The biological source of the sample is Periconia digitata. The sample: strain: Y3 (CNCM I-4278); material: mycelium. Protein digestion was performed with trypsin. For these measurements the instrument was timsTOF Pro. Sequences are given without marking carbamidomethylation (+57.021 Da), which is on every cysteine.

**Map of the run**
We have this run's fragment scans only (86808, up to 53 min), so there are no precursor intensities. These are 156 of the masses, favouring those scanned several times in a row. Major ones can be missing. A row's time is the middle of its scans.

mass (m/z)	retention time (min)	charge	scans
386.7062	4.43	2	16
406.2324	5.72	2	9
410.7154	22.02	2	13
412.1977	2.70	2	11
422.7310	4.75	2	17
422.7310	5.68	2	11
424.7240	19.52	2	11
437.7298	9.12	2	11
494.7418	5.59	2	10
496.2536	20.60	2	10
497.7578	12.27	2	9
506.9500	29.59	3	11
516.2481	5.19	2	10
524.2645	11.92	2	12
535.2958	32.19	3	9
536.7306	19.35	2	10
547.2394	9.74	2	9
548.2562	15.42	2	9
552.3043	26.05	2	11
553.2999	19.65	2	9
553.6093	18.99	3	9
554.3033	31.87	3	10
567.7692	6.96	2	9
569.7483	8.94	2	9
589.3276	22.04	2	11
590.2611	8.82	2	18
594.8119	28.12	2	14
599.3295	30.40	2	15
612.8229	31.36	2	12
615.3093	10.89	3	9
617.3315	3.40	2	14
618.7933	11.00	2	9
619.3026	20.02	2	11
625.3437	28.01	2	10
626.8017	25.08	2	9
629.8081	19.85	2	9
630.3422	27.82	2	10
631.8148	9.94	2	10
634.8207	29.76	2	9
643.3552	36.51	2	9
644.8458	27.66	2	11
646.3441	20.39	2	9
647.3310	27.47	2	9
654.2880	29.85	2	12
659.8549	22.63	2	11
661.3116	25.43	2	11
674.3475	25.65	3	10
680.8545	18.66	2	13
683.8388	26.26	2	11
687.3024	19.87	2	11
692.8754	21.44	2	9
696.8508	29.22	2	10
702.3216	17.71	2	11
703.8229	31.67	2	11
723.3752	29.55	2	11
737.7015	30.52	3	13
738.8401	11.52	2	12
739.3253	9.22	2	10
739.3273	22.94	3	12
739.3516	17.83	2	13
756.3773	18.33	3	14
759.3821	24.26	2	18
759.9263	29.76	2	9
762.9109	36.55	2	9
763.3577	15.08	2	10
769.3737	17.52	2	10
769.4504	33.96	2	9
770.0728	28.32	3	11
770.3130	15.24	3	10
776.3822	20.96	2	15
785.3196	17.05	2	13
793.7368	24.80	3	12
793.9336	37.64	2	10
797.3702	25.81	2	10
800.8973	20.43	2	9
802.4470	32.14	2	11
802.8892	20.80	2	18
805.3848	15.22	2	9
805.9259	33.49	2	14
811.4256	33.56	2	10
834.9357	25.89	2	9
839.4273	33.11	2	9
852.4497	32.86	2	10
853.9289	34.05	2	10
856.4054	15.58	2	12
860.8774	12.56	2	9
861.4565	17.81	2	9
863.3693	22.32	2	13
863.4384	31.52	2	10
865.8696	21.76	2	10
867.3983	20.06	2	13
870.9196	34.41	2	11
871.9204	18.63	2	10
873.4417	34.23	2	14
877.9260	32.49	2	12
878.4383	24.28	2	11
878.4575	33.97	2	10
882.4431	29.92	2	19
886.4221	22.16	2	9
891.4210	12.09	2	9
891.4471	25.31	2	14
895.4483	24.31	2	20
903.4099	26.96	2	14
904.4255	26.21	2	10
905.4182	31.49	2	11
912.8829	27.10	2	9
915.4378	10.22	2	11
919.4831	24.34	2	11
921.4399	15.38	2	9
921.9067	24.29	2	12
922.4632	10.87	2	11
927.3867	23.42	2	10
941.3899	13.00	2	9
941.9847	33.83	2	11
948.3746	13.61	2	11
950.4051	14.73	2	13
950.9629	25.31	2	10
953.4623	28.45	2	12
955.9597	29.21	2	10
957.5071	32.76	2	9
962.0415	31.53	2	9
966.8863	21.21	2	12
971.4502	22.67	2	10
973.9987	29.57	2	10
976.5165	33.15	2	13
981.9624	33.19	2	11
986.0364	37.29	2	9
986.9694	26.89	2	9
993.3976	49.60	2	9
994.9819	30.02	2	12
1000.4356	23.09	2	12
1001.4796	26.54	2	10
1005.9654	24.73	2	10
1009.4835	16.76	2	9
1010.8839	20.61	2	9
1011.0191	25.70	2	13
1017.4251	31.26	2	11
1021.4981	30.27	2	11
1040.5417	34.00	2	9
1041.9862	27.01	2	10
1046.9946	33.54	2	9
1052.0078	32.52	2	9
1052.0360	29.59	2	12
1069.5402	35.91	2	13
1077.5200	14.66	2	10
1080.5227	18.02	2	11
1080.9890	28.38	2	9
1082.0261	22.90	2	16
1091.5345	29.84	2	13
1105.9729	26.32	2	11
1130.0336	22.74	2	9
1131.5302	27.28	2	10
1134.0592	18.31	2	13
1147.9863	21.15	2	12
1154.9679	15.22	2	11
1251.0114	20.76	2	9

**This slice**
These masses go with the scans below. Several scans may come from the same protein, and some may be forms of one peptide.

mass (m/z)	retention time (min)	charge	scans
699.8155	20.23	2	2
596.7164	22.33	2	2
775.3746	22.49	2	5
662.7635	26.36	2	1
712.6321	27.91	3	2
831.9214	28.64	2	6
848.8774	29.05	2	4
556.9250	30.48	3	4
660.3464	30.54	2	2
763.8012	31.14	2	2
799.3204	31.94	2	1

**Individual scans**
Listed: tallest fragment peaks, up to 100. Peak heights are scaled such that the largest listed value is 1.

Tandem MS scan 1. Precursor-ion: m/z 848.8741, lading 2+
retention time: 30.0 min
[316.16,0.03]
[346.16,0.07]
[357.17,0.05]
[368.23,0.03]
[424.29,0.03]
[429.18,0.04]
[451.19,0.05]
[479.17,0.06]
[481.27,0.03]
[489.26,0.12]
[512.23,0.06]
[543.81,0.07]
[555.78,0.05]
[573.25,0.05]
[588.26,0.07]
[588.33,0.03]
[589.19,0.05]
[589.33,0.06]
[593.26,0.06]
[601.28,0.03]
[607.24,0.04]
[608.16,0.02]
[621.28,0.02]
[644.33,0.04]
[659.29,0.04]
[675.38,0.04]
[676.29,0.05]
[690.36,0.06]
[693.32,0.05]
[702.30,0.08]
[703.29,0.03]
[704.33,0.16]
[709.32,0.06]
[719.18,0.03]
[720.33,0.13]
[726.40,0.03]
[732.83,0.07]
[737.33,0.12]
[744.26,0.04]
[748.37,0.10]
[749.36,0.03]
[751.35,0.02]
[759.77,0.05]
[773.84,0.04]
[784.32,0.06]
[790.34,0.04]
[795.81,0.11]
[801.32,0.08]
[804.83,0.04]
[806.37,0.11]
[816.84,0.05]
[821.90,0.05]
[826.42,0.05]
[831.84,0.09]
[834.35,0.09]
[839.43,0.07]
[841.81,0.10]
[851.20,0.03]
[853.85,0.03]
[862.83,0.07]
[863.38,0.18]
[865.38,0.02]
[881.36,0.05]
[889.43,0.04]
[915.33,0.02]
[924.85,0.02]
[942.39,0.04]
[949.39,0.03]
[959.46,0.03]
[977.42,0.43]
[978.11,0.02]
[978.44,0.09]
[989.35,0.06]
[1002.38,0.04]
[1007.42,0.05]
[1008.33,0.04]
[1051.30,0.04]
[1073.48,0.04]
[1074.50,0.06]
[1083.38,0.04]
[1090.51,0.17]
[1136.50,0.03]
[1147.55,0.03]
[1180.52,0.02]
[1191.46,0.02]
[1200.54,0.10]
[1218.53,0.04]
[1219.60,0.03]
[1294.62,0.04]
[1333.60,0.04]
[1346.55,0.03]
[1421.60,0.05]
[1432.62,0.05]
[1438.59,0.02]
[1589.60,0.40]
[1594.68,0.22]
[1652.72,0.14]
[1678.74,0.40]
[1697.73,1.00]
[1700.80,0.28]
Suggested sequence: TDFDQLNDCVNDLK
Reliability: 99%
Peaks accounted for:
977.42	y8
863.38	y7
1090.51	y9
720.33	b6
489.26	y4
1200.54	y10-H2O
748.37	y6
834.35	b7
702.30	b6-H2O
479.17	b4
1073.48	y9-NH3
607.24	b5
1333.60	y11
601.28	y10-NH3²⁺
949.39	b8
588.33	y5
703.29	b6-NH3
1191.46	b10-NH3

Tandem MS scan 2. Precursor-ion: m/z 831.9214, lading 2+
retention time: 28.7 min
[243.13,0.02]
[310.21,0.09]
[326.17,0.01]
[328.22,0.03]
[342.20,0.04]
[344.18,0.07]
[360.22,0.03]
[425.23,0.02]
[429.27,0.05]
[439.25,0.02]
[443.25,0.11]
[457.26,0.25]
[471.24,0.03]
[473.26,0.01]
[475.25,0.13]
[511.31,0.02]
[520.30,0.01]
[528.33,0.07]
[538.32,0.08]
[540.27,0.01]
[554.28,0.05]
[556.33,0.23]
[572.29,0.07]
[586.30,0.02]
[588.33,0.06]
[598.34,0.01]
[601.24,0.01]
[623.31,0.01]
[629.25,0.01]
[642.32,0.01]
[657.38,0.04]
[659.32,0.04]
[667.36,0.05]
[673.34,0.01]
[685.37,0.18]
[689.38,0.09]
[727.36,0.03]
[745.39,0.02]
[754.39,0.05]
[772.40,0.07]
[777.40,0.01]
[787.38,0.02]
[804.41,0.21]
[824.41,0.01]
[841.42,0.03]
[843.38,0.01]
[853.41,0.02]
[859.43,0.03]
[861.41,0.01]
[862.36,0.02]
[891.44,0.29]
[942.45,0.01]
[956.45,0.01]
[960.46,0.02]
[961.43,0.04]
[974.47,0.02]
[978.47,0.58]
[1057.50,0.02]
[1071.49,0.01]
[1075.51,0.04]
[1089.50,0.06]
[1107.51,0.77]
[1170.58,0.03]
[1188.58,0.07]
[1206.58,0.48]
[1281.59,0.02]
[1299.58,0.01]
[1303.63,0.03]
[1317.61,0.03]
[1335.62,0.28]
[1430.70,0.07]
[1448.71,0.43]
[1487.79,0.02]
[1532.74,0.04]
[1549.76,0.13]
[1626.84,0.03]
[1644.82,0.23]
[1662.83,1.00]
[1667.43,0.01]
Suggested sequence: ITLEVESSDTIDNVK
Reliability: 99%
Peaks accounted for:
1662.83	precursor
1107.51	y10
978.47	y9
1206.58	y11
1448.71	y13
891.44	y8
1335.62	y12
457.26	b4
556.33	b5
804.41	y7
685.37	b6
1549.76	y14
475.25	y4
443.25	internal TLEV
689.38	y6
310.21	b3-H2O
538.32	b5-H2O
772.40	b7
1430.70	y13-H2O
344.18	internal TLE
1188.58	b11
528.33	a5
1089.50	y10-H2O
588.33	y5
667.36	b6-H2O
429.27	a4
754.39	b7-H2O
342.20	internal LEV
961.43	y9-NH3
1532.74	y14-NH3
1075.51	b10
657.38	a6
659.32	y12-H2O²⁺
1170.58	b11-H2O
471.24	internal LEVE
328.22	b3
841.42	b8-H2O
1317.61	y12-H2O
1303.63	b12
360.22	y3
859.43	b8
439.25	b4-H2O
974.47	b9
960.46	y9-H2O
1057.50	b10-H2O
787.38	y7-NH3
956.45	b9-H2O
326.17	internal TLE-H2O

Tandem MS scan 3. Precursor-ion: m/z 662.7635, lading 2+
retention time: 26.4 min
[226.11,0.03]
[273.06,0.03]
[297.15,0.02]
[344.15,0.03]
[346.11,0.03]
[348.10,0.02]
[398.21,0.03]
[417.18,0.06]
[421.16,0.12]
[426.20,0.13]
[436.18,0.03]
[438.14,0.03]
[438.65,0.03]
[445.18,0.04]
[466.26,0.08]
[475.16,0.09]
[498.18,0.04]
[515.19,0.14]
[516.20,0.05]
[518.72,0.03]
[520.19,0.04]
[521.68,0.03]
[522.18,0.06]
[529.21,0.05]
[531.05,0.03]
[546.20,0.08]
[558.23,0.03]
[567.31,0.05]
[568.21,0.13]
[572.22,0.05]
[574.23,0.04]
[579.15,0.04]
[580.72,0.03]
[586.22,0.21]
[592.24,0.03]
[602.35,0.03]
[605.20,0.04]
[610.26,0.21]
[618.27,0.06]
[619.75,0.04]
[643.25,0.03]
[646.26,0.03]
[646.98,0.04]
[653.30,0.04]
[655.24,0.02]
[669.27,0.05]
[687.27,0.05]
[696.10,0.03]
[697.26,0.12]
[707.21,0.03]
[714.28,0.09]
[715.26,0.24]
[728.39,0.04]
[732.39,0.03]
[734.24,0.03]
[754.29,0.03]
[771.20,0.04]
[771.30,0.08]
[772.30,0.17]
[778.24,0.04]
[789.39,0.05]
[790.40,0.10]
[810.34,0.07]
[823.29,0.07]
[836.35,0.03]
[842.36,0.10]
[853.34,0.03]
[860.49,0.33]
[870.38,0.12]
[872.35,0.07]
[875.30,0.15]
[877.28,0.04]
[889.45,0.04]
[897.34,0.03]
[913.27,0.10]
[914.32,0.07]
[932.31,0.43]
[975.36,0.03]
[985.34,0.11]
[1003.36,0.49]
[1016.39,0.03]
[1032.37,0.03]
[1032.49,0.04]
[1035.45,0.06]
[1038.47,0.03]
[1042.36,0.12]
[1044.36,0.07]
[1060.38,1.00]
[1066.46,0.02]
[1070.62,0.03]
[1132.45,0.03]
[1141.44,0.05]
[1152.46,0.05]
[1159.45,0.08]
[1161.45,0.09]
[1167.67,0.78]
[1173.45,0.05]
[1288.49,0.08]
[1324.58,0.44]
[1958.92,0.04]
Suggested sequence: ECPQAECGAGVF
Reliability: 99%
Peaks accounted for:
1060.38	b10
1003.36	b9
932.31	b8
715.26	b6
586.22	b5
610.26	y6
875.30	b7
515.19	b4
568.21	b5-H2O
426.20	internal PQAE
1042.36	b10-H2O
697.26	b6-H2O
985.34	b9-H2O
1159.45	b11
810.34	y8
914.32	b8-H2O
1035.45	y10
1141.44	b11-H2O
558.23	a5
975.36	a9
297.15	internal PQA

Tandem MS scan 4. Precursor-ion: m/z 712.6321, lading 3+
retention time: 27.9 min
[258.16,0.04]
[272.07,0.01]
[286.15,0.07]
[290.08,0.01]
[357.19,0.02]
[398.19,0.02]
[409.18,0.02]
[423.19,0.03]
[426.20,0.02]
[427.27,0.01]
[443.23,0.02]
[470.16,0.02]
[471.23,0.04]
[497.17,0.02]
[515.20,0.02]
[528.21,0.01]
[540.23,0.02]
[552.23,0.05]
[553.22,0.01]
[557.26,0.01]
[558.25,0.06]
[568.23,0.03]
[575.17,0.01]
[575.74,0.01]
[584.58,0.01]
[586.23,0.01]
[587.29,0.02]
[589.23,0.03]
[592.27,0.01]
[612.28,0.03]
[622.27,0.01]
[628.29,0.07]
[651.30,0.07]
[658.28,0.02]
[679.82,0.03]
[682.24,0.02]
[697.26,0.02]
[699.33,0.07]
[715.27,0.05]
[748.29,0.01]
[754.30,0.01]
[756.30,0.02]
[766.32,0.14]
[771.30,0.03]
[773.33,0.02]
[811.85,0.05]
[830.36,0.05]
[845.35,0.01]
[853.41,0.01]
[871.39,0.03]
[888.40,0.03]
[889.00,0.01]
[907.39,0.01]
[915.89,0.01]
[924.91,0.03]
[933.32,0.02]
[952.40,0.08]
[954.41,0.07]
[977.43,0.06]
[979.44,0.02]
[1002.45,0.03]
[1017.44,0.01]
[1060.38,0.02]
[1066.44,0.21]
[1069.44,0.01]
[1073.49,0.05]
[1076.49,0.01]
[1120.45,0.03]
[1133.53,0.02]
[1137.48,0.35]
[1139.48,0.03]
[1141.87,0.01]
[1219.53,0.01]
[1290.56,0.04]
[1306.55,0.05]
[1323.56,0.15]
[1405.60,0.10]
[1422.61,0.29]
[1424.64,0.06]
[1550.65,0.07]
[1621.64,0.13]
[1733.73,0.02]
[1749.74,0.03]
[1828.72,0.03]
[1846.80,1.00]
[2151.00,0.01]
Relative to scan 3, the neutral mass is about 811.36 Da heavier. The peaks in common include scan 3's b4, b5, b6 and b10. Moved by the same mass: that scan's y10 to 1846.80 (y17 here).
Suggested sequence: ECPQAECGAGVFMAAMHNR
Reliability: 99%
Peaks accounted for:
1846.80	y17
628.29	y5
699.33	y6
1550.65	y14
977.43	y8
715.27	b6
830.36	y7
1749.74	y16
540.23	y4-NH3
1060.38	b10
1133.53	y10
497.17	b4-H2O
515.20	b4
697.26	b6-H2O
586.23	b5
557.26	y4
1076.49	y9
272.07	b2-H2O
290.08	b2

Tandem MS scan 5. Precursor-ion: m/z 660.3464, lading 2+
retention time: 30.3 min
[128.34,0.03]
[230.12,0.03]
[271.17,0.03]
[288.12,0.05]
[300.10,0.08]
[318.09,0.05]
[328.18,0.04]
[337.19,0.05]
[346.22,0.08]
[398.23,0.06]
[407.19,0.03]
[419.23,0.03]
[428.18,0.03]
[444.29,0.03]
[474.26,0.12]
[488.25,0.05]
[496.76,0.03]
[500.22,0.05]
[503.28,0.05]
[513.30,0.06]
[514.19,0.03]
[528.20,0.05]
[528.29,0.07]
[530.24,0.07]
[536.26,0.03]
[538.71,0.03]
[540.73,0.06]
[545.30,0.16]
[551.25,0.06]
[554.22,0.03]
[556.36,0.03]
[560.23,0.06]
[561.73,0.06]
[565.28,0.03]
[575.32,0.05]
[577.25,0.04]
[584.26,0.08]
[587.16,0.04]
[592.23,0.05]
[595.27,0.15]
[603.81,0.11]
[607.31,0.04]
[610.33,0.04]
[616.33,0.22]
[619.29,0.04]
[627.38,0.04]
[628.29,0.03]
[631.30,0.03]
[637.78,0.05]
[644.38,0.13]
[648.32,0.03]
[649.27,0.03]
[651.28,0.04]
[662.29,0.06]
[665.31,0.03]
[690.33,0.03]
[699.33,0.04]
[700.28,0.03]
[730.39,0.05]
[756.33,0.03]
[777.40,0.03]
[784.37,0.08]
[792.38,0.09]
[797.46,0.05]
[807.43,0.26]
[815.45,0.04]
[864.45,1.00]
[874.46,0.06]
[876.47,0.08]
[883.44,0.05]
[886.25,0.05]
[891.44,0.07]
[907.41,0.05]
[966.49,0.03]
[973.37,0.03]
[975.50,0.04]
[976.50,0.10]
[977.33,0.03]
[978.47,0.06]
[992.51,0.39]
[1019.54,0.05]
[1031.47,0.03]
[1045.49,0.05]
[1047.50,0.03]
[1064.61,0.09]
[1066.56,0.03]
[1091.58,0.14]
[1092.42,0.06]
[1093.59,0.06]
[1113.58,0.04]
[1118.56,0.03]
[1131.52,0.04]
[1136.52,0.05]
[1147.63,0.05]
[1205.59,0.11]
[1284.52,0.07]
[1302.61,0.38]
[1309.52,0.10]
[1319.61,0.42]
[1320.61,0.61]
Suggested sequence: IDVQGYVAEGLR
Reliability: 99%
Peaks accounted for:
864.45	y8
992.51	y9
807.43	y7
545.30	y5
1091.58	y10
644.38	y6
474.26	y4
603.81	y11²⁺
488.25	y9-NH3²⁺
328.18	b3
496.76	y9²⁺
271.17	y2-NH3

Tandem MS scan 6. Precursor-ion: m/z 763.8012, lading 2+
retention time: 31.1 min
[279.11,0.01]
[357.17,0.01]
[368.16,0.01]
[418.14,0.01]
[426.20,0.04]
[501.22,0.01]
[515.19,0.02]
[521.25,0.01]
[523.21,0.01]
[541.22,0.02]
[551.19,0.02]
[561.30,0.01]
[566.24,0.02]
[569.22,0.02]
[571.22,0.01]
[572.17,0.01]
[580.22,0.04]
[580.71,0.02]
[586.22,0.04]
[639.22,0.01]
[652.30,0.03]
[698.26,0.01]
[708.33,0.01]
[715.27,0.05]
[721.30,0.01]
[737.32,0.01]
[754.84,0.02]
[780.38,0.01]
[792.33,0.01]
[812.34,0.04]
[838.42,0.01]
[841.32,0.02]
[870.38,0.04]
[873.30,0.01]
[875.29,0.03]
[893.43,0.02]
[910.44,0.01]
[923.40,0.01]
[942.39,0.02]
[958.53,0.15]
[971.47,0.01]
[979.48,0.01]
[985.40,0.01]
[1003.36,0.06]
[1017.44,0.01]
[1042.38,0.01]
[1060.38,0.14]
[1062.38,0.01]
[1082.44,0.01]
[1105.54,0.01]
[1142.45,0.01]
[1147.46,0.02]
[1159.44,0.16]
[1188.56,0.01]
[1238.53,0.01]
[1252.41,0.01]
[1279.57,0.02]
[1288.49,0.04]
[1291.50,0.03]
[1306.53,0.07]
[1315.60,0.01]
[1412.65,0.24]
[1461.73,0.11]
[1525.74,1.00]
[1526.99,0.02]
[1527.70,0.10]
Compared with scan 3, the neutral mass is about 202.08 Da heavier. Shared peaks include scan 3's b4, b5, b6, b7, b9, b10 and b11. Moved by the same mass: that scan's y6 to 812.34 (y8 here).
Suggested sequence: ECPQAECGAGVFMA
Reliability: 99%
Peaks accounted for:
1159.44	b11
1060.38	b10
1306.53	b12
1003.36	b9
715.27	b6
812.34	y8
1288.49	b12-H2O
426.20	internal PQAE
586.22	b5
652.30	y7
875.29	b7
515.19	b4
368.16	y3
1042.38	b10-H2O
1142.45	b11-NH3

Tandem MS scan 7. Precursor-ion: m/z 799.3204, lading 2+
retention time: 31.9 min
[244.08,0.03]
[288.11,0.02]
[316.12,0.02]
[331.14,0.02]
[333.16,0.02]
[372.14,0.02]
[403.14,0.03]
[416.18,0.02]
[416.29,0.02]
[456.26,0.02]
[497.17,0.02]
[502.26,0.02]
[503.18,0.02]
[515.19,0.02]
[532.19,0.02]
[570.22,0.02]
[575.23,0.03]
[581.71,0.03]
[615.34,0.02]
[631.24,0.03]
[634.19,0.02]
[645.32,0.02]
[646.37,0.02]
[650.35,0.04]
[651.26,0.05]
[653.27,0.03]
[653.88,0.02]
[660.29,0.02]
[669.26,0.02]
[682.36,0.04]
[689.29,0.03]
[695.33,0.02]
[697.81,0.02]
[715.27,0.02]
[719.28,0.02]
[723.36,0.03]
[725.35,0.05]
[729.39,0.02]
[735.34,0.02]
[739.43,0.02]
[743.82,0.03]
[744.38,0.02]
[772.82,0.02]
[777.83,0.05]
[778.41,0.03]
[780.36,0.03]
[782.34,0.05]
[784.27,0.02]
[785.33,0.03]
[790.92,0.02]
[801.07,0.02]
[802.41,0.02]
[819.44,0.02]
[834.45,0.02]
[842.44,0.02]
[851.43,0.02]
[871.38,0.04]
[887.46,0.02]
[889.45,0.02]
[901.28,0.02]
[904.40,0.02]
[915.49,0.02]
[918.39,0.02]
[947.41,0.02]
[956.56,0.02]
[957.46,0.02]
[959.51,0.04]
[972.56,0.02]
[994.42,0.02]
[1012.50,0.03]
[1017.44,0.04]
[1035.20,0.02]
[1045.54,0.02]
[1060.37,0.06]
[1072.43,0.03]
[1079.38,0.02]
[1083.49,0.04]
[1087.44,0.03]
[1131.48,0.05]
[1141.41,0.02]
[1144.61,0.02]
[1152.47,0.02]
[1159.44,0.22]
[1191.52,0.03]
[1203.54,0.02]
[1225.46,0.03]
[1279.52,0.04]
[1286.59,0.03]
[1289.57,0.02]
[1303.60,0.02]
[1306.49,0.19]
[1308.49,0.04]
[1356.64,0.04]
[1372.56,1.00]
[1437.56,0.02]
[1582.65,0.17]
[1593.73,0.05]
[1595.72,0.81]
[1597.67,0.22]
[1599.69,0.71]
Compared with scan 6, this peptide measures about 71.04 Da heavier. Shared peaks include scan 6's b4, b6, b10 and b11. Shifted by that mass: that scan's y7 to 723.36 (y8 here).
Suggested sequence: ECPQAECGAGVFMAA
Reliability: 75%
Peaks accounted for:
1159.44	b11
1306.49	b12
1060.37	b10
723.36	y8
1141.41	b11-H2O
994.42	y10-H2O
1437.56	b13
497.17	b4-H2O
515.19	b4
715.27	b6

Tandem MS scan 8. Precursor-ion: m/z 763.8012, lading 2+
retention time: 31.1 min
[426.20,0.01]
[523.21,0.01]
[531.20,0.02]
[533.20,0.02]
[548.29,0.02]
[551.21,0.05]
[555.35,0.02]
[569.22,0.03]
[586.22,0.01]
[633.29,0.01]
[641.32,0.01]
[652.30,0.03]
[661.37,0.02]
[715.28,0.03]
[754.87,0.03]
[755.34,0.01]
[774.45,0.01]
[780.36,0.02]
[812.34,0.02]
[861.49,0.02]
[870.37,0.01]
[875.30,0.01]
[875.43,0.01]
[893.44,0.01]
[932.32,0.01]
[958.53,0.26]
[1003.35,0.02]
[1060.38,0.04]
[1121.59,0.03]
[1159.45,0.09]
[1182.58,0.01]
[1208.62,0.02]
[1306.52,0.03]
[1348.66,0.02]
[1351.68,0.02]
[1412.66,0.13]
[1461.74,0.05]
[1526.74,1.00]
Same precursor as scan 6 and at about the same time. Recurring here: scan 6's b6, b7, b9, b10, b11, b12, y7 and y8.
Suggested sequence: ECPQAECGAGVFMA
Reliability: 90%
Peaks accounted for:
1159.45	b11
1060.38	b10
652.30	y7
1306.52	b12
715.28	b6
812.34	y8
1003.35	b9
932.32	b8
586.22	b5
875.30	b7

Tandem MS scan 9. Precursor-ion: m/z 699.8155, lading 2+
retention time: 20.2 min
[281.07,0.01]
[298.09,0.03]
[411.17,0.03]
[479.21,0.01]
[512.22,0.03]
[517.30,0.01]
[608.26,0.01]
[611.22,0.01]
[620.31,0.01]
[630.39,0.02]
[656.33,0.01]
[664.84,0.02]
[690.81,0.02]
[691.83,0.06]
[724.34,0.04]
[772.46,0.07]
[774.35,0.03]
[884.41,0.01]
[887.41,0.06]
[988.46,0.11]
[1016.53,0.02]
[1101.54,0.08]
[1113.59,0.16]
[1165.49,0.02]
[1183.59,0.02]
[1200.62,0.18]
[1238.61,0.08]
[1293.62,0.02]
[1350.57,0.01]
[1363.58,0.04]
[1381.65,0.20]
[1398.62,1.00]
Suggested sequence: CHLTYVFDESK
Reliability: 99%
Peaks accounted for:
1398.62	precursor
988.46	y8
1238.61	y10
1101.54	y9
887.41	y7
724.34	y6
411.17	b3
298.09	b2
512.22	b4
774.35	b6
1165.49	b9
690.81	precursor-H2O²⁺
608.26	y5-NH3
Probably co-isolated: AQSPDEAALVATAR, 2+, precursor 700.36. Ions: y6 630.39, y8 772.46, y10 1016.53, y11 1113.59

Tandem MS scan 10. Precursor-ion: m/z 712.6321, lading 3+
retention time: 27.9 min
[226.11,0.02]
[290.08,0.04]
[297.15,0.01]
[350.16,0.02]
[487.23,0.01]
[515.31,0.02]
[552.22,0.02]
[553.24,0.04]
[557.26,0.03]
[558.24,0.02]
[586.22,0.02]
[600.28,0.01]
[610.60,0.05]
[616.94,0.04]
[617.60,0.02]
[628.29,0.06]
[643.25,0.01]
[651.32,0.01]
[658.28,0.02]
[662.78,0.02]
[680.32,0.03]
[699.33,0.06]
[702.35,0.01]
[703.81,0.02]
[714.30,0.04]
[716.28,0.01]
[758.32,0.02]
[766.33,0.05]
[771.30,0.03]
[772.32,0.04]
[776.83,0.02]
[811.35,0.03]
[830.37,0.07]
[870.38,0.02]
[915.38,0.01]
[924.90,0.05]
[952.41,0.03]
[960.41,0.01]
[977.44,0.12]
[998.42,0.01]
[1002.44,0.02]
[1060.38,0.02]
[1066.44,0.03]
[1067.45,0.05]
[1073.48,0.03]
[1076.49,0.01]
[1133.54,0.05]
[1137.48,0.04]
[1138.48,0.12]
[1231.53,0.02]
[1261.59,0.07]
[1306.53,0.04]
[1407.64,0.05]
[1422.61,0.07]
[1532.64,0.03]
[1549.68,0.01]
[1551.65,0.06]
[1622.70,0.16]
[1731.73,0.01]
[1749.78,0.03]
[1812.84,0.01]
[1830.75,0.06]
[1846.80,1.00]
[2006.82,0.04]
The same precursor as scan 4 and at about the same time. The peaks in common include that scan's y5, y6, y7, y8, y9, y10, y16 and y17.
Suggested sequence: ECPQAECGAGVFMAAMHNR
Reliability: 99%
Peaks accounted for:
1846.80	y17
977.44	y8
830.37	y7
1261.59	y12
628.29	y5
699.33	y6
1133.54	y10
1306.53	b12
2006.82	y18
290.08	b2
557.26	y4
1749.78	y16
1532.64	y14-H2O
811.35	y15²⁺
1060.38	b10
586.22	b5
915.38	b17-H2O²⁺
1731.73	y16-H2O
960.41	y8-NH3
1076.49	y9

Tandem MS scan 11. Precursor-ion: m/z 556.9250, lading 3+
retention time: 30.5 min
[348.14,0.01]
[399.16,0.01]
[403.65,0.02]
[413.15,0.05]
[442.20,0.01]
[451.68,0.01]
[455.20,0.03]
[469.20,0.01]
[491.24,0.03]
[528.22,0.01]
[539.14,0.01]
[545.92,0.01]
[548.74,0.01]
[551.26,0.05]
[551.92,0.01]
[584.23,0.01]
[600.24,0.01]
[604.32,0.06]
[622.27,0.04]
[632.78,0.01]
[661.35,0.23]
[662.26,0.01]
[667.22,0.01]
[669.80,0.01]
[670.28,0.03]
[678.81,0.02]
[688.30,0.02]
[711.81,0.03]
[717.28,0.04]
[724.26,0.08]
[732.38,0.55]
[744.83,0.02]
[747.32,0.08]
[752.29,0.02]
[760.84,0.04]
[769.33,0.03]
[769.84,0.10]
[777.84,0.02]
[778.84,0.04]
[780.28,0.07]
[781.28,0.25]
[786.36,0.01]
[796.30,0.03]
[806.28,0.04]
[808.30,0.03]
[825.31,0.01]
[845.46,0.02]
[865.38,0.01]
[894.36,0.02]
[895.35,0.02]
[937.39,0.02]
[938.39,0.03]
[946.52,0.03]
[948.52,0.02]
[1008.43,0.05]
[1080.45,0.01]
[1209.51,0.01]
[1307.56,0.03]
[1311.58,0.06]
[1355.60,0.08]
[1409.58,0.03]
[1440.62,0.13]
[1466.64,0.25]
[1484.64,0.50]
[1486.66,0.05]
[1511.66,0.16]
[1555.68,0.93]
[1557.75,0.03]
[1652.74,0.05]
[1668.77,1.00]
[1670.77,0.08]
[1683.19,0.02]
Suggested sequence: no reliable match

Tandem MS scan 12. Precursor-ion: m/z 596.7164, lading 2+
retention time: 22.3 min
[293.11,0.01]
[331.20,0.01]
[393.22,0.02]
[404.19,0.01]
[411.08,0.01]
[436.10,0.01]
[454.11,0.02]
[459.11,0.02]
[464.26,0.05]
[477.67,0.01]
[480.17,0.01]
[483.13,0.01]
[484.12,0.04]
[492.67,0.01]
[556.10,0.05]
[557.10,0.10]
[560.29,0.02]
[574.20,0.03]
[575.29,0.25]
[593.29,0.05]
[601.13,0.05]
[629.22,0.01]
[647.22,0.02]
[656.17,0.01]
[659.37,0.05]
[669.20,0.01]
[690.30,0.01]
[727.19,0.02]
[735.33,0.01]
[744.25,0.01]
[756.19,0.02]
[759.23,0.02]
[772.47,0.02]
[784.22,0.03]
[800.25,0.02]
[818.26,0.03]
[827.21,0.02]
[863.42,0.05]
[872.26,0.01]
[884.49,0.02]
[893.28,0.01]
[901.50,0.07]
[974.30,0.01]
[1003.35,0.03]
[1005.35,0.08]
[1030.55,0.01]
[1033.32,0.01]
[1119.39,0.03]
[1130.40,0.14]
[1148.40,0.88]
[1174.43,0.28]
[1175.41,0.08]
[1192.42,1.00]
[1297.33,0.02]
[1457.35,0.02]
Suggested sequence: no peptide assigned

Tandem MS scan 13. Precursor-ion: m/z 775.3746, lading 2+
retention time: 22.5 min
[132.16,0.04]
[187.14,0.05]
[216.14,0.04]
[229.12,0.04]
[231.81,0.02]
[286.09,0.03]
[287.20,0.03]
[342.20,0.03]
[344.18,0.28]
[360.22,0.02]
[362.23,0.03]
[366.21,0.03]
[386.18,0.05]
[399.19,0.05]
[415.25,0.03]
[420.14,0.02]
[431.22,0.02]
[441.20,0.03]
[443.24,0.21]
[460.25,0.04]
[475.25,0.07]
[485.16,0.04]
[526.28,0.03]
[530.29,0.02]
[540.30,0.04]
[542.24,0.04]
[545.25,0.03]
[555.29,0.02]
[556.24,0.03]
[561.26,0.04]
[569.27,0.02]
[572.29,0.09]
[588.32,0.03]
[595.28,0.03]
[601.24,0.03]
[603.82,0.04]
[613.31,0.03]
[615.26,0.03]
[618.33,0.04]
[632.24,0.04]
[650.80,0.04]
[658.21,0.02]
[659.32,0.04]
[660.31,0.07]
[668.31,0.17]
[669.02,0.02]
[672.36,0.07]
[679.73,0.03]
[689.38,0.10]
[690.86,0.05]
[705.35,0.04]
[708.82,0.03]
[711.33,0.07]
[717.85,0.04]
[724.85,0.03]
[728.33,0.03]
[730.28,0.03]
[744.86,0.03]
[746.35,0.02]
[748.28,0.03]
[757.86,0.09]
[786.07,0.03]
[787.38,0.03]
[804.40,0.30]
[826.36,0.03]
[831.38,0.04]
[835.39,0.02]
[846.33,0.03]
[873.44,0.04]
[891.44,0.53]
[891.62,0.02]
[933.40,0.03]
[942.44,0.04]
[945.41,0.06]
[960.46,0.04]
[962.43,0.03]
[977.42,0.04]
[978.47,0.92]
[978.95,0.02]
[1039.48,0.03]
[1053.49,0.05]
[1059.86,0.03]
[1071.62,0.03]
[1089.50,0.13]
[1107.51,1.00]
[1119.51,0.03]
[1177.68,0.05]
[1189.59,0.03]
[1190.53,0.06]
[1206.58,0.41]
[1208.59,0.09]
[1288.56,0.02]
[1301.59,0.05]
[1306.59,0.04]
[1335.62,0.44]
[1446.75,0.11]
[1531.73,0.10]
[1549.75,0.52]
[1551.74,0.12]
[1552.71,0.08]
Against scan 2, this peptide measures about 113.09 Da lighter. The peaks in common include that scan's y5, y6, y7, y8, y9, y10, y11 and y12. Moved by the same mass: scan 2's b5 to 443.24 (b4 here), b6 to 572.29 (b5 here), b7 to 659.32 (b6 here), b8 to 746.35 (b7 here), b10 to 962.43 (b9 here).
Suggested sequence: TLEVESSDTIDNVK
Reliability: 99%
Peaks accounted for:
1107.51	y10
978.47	y9
891.44	y8
1549.75	precursor
1335.62	y12
1206.58	y11
804.40	y7
344.18	b3
443.24	b4
668.31	y12²⁺
1089.50	y10-H2O
689.38	y6
572.29	b5
475.25	y4
672.36	y6-NH3
1190.53	b11
187.14	a2
960.46	y9-H2O
229.12	internal EV
659.32	b6
787.38	y7-NH3
724.85	y13²⁺
545.25	y10-H2O²⁺
728.33	b7-H2O
595.28	y11-NH3²⁺
342.20	internal LEV
962.43	b9
588.32	y5
746.35	b7
360.22	y3

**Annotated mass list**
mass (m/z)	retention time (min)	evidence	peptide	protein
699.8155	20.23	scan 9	CHLTYVFDESK	Ubiquitin-like domain-containing protein (A0A9W4UG45)
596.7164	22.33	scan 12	unknown	-
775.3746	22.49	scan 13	TLEVESSDTIDNVK	Ubiquitin-like domain-containing protein (A0A9W4UG45)
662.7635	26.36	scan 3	ECPQAECGAGVF	Ubiquitin-like domain-containing protein (A0A9W4UG45)
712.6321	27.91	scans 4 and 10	ECPQAECGAGVFMAAMHNR	Ubiquitin-like domain-containing protein (A0A9W4UG45)
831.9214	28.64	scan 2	ITLEVESSDTIDNVK	Ubiquitin-like domain-containing protein (A0A9W4UG45)
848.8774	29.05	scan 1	TDFDQLNDCVNDLK	Uncharacterized protein (A0A9W4XNX3)
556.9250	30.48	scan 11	unknown	-
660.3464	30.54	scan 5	IDVQGYVAEGLR	Uncharacterized protein (A0A9W4XNX3)
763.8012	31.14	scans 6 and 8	ECPQAECGAGVFMA	Ubiquitin-like domain-containing protein (A0A9W4UG45)
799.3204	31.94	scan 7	ECPQAECGAGVFMAA (uncertain)	Ubiquitin-like domain-containing protein (A0A9W4UG45), if the peptide is right

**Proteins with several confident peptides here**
- Scans 1 and 5: 2 peptides of Uncharacterized protein (PDIGIT_LOCUS8486, A0A9W4XNX3). These scans cover residues 824-835 and 1436-1449 of its 2295 residues.
- Scans 2, 3, 4, 6, 8, 9, 10 and 13: 6 peptides of Ubiquitin-like domain-containing protein (PDIGIT_LOCUS8171, A0A9W4UG45). These scans cover residues 13-27, 120-138 and 144-154 of its 154 residues. Scan 7 may belong here too.